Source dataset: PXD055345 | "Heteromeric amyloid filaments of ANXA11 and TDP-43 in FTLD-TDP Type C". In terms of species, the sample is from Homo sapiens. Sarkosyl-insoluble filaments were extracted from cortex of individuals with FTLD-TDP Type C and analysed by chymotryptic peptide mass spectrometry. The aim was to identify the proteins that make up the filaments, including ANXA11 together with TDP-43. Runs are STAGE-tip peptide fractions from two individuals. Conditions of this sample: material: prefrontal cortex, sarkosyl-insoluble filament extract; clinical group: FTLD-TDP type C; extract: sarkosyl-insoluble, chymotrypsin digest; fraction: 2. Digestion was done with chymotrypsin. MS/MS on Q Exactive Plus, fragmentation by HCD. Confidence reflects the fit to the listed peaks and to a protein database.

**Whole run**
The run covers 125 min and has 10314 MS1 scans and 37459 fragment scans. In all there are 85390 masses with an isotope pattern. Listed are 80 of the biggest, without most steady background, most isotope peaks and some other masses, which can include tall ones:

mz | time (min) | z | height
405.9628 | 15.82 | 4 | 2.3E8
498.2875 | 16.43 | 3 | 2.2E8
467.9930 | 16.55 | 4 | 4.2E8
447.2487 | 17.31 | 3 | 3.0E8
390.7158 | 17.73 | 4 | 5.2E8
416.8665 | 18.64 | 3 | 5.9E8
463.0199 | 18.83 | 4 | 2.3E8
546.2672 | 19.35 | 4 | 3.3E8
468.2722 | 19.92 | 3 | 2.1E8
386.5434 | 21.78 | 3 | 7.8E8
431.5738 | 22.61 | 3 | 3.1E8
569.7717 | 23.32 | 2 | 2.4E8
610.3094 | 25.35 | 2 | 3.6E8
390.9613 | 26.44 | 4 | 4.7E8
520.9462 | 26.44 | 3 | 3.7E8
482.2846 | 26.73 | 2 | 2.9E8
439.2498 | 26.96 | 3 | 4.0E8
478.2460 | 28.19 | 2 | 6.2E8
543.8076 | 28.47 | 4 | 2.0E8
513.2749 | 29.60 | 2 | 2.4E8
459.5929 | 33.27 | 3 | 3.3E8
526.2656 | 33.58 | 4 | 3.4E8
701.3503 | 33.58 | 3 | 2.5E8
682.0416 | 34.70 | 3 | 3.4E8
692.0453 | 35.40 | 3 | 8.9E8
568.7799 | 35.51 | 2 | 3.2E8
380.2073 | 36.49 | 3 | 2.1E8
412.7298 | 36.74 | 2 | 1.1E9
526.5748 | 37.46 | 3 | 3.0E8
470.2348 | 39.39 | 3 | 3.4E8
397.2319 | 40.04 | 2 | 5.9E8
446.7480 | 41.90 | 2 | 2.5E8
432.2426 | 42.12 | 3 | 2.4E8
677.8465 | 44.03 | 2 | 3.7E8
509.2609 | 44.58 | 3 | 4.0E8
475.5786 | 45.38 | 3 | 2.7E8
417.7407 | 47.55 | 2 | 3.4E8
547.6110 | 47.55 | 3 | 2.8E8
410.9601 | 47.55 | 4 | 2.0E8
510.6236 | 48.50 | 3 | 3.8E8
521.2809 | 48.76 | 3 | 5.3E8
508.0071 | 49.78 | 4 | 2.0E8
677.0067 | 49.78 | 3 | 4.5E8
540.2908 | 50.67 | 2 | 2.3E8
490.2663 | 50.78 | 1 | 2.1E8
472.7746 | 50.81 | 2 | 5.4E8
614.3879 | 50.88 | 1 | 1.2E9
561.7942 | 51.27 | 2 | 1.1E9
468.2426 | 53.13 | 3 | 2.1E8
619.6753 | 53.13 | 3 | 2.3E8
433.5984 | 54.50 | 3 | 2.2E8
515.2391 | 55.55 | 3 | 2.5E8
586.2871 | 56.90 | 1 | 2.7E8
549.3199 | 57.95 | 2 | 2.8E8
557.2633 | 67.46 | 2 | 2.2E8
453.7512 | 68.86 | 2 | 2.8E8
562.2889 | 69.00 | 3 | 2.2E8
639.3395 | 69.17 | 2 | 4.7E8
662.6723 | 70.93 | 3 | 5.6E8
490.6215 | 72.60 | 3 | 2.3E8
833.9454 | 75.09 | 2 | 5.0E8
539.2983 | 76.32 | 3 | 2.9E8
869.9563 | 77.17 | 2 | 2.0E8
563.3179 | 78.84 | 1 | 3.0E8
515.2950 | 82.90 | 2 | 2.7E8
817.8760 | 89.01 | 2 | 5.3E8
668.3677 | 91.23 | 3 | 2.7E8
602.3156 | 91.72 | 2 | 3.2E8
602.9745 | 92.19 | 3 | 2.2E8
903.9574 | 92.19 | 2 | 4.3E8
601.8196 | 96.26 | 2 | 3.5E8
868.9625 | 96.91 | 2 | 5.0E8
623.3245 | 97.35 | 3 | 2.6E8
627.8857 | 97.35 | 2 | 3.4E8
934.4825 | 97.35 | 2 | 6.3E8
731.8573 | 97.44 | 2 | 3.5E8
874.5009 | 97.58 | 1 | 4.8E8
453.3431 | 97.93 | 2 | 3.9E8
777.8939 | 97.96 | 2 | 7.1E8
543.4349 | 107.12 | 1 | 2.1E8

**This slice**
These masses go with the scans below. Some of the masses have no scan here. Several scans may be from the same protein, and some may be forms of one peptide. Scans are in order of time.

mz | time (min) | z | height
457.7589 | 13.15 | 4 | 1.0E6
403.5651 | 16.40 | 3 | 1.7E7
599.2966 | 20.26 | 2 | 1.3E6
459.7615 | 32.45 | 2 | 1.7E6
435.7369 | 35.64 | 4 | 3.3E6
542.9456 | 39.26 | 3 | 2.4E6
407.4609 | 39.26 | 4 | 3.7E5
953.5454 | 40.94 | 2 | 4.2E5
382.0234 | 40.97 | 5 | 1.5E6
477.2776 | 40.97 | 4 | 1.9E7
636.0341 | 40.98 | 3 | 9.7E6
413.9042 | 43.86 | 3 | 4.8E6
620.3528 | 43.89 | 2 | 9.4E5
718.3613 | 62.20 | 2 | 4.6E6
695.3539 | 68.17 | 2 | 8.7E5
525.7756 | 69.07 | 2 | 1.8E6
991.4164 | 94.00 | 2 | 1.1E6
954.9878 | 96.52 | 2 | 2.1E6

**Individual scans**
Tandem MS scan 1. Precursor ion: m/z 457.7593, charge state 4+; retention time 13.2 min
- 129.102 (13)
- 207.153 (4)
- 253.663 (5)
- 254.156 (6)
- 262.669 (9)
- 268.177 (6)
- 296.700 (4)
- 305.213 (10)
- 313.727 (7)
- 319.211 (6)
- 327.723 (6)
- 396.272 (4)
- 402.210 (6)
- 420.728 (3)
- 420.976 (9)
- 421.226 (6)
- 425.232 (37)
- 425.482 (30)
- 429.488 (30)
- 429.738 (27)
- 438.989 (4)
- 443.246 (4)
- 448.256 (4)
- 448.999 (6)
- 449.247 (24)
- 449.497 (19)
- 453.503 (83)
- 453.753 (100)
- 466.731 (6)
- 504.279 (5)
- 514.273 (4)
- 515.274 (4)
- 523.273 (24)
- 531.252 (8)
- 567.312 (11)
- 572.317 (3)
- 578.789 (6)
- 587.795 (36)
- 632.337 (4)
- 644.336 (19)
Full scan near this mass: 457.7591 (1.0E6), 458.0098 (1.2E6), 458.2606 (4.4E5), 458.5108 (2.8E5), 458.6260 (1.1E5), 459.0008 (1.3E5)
Peptide matches:
#1 KRKQLEEQRQSERL (firm)
Matched peaks:
453.753 → prec-NH3++++ iso1
453.503 → prec-NH3++++
587.795 → y9++
523.273 → y8++
644.336 → y10++
567.312 → y13+++
262.669 → b4-NH3++
578.789 → y9-H2O++
319.211 → b5-NH3++
327.723 → b5++
268.177 → b2-NH3+
504.279 → y4+
515.274 → y12+++
514.273 → b12+++
396.272 → b3-NH3+
632.337 → y5+
448.256 → b7-NH3++
207.153 → b3++

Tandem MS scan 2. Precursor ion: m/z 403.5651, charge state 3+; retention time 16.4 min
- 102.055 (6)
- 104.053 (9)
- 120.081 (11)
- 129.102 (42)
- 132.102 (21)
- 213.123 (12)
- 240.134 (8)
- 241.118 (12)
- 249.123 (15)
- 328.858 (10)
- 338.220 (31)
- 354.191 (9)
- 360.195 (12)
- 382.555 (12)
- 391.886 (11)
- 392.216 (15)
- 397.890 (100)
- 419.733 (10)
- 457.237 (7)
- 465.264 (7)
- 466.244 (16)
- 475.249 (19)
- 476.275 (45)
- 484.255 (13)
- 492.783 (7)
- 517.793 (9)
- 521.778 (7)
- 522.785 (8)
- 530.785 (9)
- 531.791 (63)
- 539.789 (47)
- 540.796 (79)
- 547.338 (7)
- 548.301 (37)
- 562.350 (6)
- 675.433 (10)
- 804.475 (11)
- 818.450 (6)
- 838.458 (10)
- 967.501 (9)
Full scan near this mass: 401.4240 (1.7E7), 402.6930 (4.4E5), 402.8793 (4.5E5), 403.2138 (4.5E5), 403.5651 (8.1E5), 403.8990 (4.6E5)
Peptide matches:
#1 KEFEKRKML (firm)
Matched peaks:
397.890 → prec-NH3+++
540.796 → y8++
531.791 → y8-H2O++
476.275 → y7++
338.220 → y5++
132.102 → y1+
241.118 → b2-NH3+
804.475 → y6+
120.081 → Imm-F
675.433 → y5+
530.785 → b8-NH3++
104.053 → Imm-M
240.134 → b2-H2O+
465.264 → b7-NH3++
547.338 → y4+
102.055 → Imm-E
818.450 → b6+

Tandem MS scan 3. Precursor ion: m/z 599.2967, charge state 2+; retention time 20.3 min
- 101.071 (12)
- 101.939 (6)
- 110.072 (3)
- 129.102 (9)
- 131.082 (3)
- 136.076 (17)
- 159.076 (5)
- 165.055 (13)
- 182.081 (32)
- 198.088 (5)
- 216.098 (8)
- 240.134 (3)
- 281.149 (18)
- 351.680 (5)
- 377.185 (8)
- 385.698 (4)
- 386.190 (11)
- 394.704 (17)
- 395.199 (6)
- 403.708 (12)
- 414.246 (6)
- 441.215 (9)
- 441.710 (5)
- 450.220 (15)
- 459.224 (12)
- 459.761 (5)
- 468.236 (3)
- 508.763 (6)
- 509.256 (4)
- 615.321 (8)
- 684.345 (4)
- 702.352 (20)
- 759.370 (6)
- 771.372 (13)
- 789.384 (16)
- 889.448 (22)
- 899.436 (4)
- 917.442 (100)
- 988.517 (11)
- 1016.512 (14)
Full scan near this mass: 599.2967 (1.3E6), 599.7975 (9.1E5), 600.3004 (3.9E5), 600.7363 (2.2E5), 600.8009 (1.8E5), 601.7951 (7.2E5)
Peptide matches:
#1 ASVRSGGSSQVY (firm)
Matched peaks:
917.442 → b10+
182.081 → y1+
889.448 → a10+
702.352 → b8+
281.149 → y2+
136.076 → Imm-Y
789.384 → b9+
450.220 → b10-H2O++
1016.512 → b11+
771.372 → b9-H2O+
459.224 → b10++
101.071 → Imm-Q
386.190 → b9-H2O++
988.517 → a11+
615.321 → b7+
216.098 → SQ internal
508.763 → b11++
414.246 → b4+
395.199 → b9++
351.680 → b8++
159.076 → b2+
198.088 → SQ-H2O internal
899.436 → b10-H2O+
684.345 → b8-H2O+
131.082 → a2+
240.134 → b3-H2O+

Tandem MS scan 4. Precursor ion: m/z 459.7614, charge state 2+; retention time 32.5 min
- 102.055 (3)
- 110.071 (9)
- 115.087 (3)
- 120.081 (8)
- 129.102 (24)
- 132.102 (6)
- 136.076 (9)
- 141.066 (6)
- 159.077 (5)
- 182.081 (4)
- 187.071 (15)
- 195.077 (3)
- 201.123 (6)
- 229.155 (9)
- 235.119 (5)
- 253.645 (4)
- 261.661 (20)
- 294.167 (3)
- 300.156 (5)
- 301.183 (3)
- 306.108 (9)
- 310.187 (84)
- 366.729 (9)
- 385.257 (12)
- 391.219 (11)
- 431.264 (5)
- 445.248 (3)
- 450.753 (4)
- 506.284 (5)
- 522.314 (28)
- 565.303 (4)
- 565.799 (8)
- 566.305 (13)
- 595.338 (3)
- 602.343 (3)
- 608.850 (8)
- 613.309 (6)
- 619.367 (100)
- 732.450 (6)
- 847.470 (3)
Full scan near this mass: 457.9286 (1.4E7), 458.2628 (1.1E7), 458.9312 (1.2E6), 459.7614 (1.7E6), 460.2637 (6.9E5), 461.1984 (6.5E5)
Peptide matches:
#1 ADLPHRPL (firm)
Matched peaks:
619.367 → y5+
310.187 → y5++
522.314 → y4+
261.661 → y4++
187.071 → b2+
385.257 → y3+
391.219 → PHR internal
366.729 → y6++
229.155 → y2+
110.071 → Imm-H
732.450 → y6+
132.102 → y1+
235.119 → PH internal
159.077 → a2+
300.156 → b3+
450.753 → prec-H2O++
294.167 → HR internal
602.343 → y5-NH3+
847.470 → y7+

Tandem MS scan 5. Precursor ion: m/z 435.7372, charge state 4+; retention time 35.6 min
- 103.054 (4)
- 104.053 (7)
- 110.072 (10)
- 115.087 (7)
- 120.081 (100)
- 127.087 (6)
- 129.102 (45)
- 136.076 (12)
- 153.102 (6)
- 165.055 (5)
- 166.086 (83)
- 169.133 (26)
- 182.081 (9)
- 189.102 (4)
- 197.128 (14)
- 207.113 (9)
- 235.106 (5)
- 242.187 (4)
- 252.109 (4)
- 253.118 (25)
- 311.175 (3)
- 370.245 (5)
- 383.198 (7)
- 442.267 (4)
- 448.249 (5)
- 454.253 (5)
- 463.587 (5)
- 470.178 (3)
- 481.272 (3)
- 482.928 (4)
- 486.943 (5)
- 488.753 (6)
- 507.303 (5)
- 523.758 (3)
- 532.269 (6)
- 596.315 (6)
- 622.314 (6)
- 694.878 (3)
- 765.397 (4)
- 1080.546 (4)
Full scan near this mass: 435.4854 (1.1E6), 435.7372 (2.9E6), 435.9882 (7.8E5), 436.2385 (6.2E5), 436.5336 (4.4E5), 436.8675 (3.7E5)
Peptide matches:
#1 LKQHNSGPNSKPVVSF with an M+1 precursor (firm)
Matched peaks:
120.081 → Imm-F
166.086 → y1+
169.133 → PV-CO internal
253.118 → y2+
197.128 → PV internal
110.072 → Imm-H
383.198 → b7++
596.315 → b11++
532.269 → b10++
488.753 → b9++
235.106 → y2-H2O+
370.245 → b3+
507.303 → b4+
765.397 → b7+
252.109 → HN internal
242.187 → b2+
523.758 → b10-NH3++
311.175 → b5++

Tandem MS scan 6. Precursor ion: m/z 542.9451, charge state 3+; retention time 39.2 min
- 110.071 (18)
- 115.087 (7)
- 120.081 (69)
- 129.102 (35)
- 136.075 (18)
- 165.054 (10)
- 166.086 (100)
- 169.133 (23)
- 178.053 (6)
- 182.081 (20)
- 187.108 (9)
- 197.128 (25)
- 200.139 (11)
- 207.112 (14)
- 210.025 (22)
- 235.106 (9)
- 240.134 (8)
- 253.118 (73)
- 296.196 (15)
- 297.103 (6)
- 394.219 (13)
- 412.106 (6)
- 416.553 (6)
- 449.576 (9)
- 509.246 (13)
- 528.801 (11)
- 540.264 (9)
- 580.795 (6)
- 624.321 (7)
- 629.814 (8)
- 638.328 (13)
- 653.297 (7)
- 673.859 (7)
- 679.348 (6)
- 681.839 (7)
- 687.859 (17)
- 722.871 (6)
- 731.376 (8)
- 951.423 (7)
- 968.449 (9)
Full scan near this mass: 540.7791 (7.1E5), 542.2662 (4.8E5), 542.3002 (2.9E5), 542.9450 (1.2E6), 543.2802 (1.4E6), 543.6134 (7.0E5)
Peptide matches:
#1 KQHN(deam)SGPNSKPVVSF (good)
Matched peaks:
166.086 → y1+
253.118 → y2+
120.081 → b2-H2O++
197.128 → PV internal
169.133 → PV-CO internal
110.071 → Imm-H
687.859 → b13++
296.196 → PVV internal
638.328 → b12++
509.246 → b4+
394.219 → b3+
540.264 → b10++
187.108 → VS internal
235.106 → y2-H2O+
629.814 → b12-NH3++
731.376 → b14++
240.134 → b2-NH3+
653.297 → b6+
951.423 → b9+
679.348 → b13-NH3++

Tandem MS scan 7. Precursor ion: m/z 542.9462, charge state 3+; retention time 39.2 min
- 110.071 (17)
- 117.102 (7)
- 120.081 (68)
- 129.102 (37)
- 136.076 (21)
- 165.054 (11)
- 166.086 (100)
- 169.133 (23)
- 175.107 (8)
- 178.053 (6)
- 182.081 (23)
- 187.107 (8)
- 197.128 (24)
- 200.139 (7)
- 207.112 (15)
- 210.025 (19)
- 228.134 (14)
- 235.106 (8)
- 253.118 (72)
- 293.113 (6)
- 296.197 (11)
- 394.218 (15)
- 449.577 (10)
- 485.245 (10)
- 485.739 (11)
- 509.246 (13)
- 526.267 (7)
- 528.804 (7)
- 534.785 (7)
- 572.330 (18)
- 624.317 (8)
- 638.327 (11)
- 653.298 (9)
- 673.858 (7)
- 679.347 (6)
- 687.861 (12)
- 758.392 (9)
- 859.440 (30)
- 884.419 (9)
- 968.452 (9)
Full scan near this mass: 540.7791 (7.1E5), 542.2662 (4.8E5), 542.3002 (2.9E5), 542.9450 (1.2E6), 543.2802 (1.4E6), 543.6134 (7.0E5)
Same precursor as scan 6 and at about the same time. The peaks in common include that scan's b3+, b4+, b6+, b12++, b13++, y1+ and y2+.
Peptide matches:
#1 KQHN(deam)SGPNSKPVVSF (good)
Matched peaks:
166.086 → y1+
253.118 → y2+
120.081 → b2-H2O++
197.128 → PV internal
169.133 → PV-CO internal
110.071 → Imm-H
394.218 → b3+
509.246 → b4+
687.861 → b13++
638.327 → b12++
296.197 → PVV internal
653.298 → b6+
235.106 → y2-H2O+
187.107 → VS internal
679.347 → b13-NH3++

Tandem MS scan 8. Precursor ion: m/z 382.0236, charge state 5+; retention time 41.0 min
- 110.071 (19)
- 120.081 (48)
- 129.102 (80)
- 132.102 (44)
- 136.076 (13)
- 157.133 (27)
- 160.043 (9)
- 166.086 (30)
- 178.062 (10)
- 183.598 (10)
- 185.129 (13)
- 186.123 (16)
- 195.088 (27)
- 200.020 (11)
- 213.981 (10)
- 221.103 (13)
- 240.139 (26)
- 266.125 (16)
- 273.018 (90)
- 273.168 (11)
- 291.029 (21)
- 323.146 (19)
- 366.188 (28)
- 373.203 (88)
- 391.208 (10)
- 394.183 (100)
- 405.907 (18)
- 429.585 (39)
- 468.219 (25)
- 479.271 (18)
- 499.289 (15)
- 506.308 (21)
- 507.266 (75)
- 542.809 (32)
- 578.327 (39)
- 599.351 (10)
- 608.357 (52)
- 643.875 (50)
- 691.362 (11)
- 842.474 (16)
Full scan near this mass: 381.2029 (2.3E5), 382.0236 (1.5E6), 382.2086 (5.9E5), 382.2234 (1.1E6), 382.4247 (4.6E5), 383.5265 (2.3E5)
Peptide matches:
#1 GHAGAIIAGGKGGAKEKISAL (good)
Matched peaks:
394.183 → b5+
507.266 → b6+
608.357 → y13++
643.875 → y14++
132.102 → y1+
429.585 → y14+++
366.188 → a5+
195.088 → b2+
110.071 → Imm-H
323.146 → b4+
405.907 → y13+++
479.271 → a6+
266.125 → b3+
185.129 → y2-H2O+
599.351 → y13-H2O++

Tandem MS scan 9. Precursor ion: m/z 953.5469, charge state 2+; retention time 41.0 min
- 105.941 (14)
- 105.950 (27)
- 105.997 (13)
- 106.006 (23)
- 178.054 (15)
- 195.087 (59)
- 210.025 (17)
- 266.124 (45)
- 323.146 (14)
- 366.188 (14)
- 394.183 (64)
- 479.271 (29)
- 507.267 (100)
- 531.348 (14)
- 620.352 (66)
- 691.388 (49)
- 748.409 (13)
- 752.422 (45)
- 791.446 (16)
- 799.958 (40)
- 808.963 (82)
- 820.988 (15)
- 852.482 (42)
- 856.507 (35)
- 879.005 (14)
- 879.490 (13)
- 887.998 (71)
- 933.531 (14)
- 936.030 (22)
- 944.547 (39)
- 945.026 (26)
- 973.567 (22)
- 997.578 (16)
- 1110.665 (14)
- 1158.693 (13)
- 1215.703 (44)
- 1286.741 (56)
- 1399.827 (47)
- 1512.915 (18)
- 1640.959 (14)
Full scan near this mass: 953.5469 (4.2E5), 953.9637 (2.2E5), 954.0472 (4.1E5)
The same neutral mass as scan 8, at another charge and at about the same time. Shared peaks include scan 8's b2+, b3+, b4+, b5+ and b6+.
Peptide matches:
#1 GHAGAIIAGGKGGAKEKISAL (firm)
Matched peaks:
507.267 → b6+
808.963 → b18++
887.998 → b20++
620.352 → b7+
394.183 → b5+
195.087 → b2+
1286.741 → y14+
691.388 → b8+
1399.827 → y15+
752.422 → b17++
266.124 → b3+
1215.703 → y13+
852.482 → b19++
799.958 → b18-H2O++
944.547 → prec-H2O++
856.507 → y19++
479.271 → a6+
945.026 → prec-NH3++
973.567 → y10+
1512.915 → y16+
820.988 → y18++
366.188 → a5+
531.348 → y5+
933.531 → b11+
323.146 → b4+
1640.959 → y18+
879.490 → b20-NH3++
748.409 → b9+
1158.693 → y12+

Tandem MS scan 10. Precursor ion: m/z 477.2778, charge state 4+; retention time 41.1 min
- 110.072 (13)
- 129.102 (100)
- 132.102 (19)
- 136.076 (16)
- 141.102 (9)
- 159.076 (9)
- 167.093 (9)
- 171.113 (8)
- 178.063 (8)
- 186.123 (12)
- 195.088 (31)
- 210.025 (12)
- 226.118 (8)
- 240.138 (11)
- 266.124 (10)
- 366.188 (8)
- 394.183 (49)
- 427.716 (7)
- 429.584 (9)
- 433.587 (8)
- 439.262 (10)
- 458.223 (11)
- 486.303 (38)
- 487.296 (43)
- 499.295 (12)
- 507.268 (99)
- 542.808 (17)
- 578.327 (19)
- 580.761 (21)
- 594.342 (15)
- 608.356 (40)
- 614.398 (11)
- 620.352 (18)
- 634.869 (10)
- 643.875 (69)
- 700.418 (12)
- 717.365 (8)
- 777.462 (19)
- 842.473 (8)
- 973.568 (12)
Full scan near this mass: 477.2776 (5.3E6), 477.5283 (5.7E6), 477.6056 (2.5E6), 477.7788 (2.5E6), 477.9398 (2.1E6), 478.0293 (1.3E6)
The same neutral mass as scan 8, in a different charge state and at about the same time. Recurring here: that scan's b2+, b3+, b5+, b6+, y1+, y13++, y14++ and y14+++.
Peptide matches:
#1 GHAGAIIAGGKGGAKEKISAL (good)
Matched peaks:
507.268 → b6+
643.875 → y14++
394.183 → b5+
608.356 → y13++
195.088 → b2+
132.102 → y1+
620.352 → b7+
110.072 → Imm-H
186.123 → GK internal
700.418 → y15++
973.568 → y10+
634.869 → y14-H2O++
266.124 → b3+
167.093 → a2+
159.076 → SA internal
429.584 → y14+++
366.188 → a5+

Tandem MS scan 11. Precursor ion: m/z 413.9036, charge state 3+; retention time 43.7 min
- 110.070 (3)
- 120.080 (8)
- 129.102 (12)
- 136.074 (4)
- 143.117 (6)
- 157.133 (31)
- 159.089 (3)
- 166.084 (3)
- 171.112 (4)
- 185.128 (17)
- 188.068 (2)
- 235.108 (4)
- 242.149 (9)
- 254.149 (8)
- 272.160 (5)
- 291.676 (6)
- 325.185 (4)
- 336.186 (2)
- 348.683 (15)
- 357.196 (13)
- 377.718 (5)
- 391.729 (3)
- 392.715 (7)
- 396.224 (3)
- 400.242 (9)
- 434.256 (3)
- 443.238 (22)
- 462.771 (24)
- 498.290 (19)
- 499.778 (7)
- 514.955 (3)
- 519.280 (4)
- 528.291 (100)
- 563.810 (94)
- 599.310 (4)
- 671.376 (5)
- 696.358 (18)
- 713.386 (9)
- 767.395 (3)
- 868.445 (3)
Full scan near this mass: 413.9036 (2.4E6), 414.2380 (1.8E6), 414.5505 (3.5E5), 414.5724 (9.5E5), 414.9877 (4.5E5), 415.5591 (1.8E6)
Peptide matches:
#1 IAGLTAPPGRRM (firm)
Matched peaks:
528.291 → y10++
563.810 → y11++
157.133 → a2+
443.238 → y8++
696.358 → y6-NH3+
185.128 → b2+
348.683 → y6-NH3++
357.196 → y6++
713.386 → y6+
242.149 → b3+
254.149 → GLT-H2O internal
499.778 → y9++
392.715 → y7++
143.117 → GL-CO internal
272.160 → GLT internal
171.112 → GL internal
599.310 → y5-NH3+
519.280 → y4+
767.395 → y7-NH3+
868.445 → y8-NH3+

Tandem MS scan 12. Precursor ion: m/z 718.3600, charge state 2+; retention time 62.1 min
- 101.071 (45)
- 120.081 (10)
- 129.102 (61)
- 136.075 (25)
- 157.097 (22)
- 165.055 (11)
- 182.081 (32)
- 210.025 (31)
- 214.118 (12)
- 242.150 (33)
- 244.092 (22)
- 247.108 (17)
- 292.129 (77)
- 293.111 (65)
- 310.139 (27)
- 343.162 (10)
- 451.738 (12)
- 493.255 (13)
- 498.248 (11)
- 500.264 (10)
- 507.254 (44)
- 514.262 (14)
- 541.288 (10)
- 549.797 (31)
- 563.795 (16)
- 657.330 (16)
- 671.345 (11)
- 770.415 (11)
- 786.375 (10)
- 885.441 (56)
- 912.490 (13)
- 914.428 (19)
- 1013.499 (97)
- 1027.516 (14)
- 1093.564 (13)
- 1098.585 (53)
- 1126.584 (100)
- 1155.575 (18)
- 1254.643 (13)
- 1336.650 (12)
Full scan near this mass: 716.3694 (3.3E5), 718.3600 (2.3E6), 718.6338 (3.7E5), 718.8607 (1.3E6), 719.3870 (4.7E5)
Peptide matches:
#1 VGGEGTRLDQLQY (firm)
Matched peaks:
1126.584 → b11+
1013.499 → b10+
292.129 → y2-H2O+
293.111 → y2-NH3+
129.102 → a2+
885.441 → b9+
1098.585 → a11+
101.071 → Imm-Q
507.254 → b10++
242.150 → QL internal
182.081 → y1+
310.139 → y2+
136.075 → Imm-Y
157.097 → b2+
244.092 → DQ internal
563.795 → b11++
657.330 → b7+
1254.643 → b12+
1093.564 → y9+
214.118 → b3+
1336.650 → y12+
498.248 → b10-H2O++
770.415 → b8+
343.162 → b4+

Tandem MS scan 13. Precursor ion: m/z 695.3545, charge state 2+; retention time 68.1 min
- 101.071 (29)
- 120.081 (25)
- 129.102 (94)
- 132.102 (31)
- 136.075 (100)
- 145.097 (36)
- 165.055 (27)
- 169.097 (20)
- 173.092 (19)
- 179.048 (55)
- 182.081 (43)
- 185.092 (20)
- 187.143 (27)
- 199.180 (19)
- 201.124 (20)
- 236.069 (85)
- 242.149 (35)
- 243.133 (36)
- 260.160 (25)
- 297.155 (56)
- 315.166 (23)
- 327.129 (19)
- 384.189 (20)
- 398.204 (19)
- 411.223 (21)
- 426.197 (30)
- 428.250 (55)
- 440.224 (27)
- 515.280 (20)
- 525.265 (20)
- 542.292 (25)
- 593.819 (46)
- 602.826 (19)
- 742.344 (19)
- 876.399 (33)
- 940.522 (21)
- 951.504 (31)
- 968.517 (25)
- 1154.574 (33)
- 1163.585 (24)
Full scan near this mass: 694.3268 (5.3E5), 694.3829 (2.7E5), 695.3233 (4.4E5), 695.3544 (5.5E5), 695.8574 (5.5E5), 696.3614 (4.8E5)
Peptide matches:
#1 QSAGVVVSM(ox)SPAQL (good)
Matched peaks:
297.155 → PAQ internal
428.250 → y4+
243.133 → y2-NH3+
242.149 → y2-H2O+
132.102 → y1+
426.197 → b5-NH3+
101.071 → a1+
260.160 → y2+
542.292 → b6+
315.166 → SAGV internal
411.223 → y4-NH3+
525.265 → b6-NH3+
384.189 → SPAQ internal
515.280 → y5+
327.129 → b4-NH3+

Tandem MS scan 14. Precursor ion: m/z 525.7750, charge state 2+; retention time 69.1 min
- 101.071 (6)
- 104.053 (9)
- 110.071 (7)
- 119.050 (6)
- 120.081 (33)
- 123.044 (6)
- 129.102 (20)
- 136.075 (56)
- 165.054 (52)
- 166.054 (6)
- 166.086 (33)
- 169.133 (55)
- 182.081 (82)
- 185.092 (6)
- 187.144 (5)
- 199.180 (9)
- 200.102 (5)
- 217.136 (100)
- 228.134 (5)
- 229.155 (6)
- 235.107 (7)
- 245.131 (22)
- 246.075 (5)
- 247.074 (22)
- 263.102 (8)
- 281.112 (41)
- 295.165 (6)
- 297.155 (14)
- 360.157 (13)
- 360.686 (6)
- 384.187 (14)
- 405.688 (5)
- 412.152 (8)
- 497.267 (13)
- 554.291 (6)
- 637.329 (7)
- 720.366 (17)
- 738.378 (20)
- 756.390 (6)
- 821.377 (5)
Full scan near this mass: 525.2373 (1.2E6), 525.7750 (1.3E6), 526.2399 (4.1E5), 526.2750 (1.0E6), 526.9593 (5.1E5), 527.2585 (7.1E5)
Peptide matches:
#1 SPAQLGTTIY (firm)
Matched peaks:
182.081 → y1+
136.075 → Imm-Y
738.378 → b8-H2O+
384.187 → b4+
297.155 → PAQ internal
497.267 → b5+
637.329 → b7-H2O+
101.071 → Imm-Q
295.165 → y2+
554.291 → b6+
185.092 → b2+
756.390 → b8+
228.134 → a3+

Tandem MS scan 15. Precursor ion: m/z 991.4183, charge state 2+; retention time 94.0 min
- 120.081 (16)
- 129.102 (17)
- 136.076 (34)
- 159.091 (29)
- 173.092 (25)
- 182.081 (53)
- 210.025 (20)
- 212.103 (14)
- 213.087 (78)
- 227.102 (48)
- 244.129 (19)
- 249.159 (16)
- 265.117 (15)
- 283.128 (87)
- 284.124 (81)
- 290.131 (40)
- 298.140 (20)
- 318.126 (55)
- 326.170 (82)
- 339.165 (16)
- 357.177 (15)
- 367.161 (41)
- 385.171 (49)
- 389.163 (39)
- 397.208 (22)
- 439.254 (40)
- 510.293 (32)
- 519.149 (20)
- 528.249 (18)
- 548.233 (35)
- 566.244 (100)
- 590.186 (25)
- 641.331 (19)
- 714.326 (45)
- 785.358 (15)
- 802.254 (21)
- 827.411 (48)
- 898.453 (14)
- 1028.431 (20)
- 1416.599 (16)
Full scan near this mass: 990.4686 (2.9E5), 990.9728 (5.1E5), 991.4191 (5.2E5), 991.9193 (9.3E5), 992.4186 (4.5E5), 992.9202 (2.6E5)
Peptide matches:
#1 WMAPEVIAC(cam)DENPDATY (firm)
Matched peaks:
566.244 → y5+
283.128 → y2+
326.170 → PEV internal
284.124 → PDA internal
213.087 → PD internal
318.126 → b2+
182.081 → y1+
385.171 → PDAT internal
827.411 → b7+
227.102 → PE internal
714.326 → b6+
290.131 → a2+
439.254 → PEVI internal
389.163 → b3+
548.233 → y5-H2O+
136.076 → Imm-Y
510.293 → PEVIA internal
159.091 → Imm-W
173.092 → AT internal
397.208 → APEV internal
519.149 → C(cam)DEN internal
298.140 → APE internal
1416.599 → b12+
265.117 → y2-H2O+
898.453 → b8+
212.103 → NP internal

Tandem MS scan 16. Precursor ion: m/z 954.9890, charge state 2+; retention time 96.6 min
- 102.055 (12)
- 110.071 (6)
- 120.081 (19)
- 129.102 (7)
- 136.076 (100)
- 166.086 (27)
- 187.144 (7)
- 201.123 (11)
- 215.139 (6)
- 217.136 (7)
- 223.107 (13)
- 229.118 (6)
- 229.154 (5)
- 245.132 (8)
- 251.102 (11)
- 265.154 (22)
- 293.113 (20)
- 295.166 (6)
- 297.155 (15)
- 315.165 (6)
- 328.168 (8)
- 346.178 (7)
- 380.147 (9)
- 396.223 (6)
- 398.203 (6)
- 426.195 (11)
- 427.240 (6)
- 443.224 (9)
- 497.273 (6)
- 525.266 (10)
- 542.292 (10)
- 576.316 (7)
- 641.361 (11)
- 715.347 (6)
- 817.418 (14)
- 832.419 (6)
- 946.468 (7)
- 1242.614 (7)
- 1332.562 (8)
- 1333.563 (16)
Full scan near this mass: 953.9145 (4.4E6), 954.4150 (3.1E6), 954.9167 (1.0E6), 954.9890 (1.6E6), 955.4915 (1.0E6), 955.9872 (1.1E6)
Peptide matches:
#1 QSAGVVVSMSPAQLGTTIY (good)
Matched peaks:
136.076 → Imm-Y
297.155 → PAQ internal
641.361 → b7+
426.195 → b5-NH3+
542.292 → b6+
525.266 → b6-NH3+
443.224 → b5+
946.468 → b10+
1242.614 → b13+
315.165 → SAGV internal
295.166 → y2+

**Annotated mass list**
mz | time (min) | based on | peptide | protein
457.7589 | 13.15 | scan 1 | KRKQLEEQRQSERL | MINK1
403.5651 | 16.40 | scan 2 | KEFEKRKML | SUCLG1
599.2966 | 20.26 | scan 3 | ASVRSGGSSQVY | MINK1 (or a close relative)
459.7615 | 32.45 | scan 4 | ADLPHRPL | MINK1
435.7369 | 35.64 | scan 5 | LKQHNSGPNSKPVVSF with an M+1 precursor | SUCLG1
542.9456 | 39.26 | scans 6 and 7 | KQHN(deam)SGPNSKPVVSF | SUCLG1
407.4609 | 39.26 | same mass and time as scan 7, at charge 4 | KQHN(deam)SGPNSKPVVSF | SUCLG1
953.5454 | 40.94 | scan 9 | GHAGAIIAGGKGGAKEKISAL | SUCLG1
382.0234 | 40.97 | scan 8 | GHAGAIIAGGKGGAKEKISAL | SUCLG1
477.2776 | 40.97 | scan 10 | GHAGAIIAGGKGGAKEKISAL | SUCLG1
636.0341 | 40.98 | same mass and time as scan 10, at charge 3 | GHAGAIIAGGKGGAKEKISAL | SUCLG1
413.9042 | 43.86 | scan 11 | IAGLTAPPGRRM | SUCLG1
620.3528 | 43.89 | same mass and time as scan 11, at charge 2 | IAGLTAPPGRRM | SUCLG1
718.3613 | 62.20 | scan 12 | VGGEGTRLDQLQY | MINK1
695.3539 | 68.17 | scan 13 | QSAGVVVSM(ox)SPAQL | SUCLG1
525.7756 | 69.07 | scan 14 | SPAQLGTTIY | SUCLG1
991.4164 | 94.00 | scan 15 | WMAPEVIAC(cam)DENPDATY | MINK1 (or a close relative)
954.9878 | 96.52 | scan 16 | QSAGVVVSMSPAQLGTTIY | SUCLG1

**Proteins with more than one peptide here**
- Scans 1, 3, 4, 12 and 15: 5 peptides of Misshapen-like kinase 1 (MINK1, Q8N4C8). These scans cover residues 194-210, 452-465, 975-987, 1158-1165 and 1309-1320 of its 1332 residues. 2 of the peptides could also come from a close relative.
- Scans 2, 5, 6, 7, 8, 9, 10, 11, 13, 14 and 16: 8 peptides of Succinate--CoA ligase [ADP/GDP-forming] subunit alpha, mitochondrial (SUCLG1, P53597). These scans cover residues 270-346 of its 346 residues.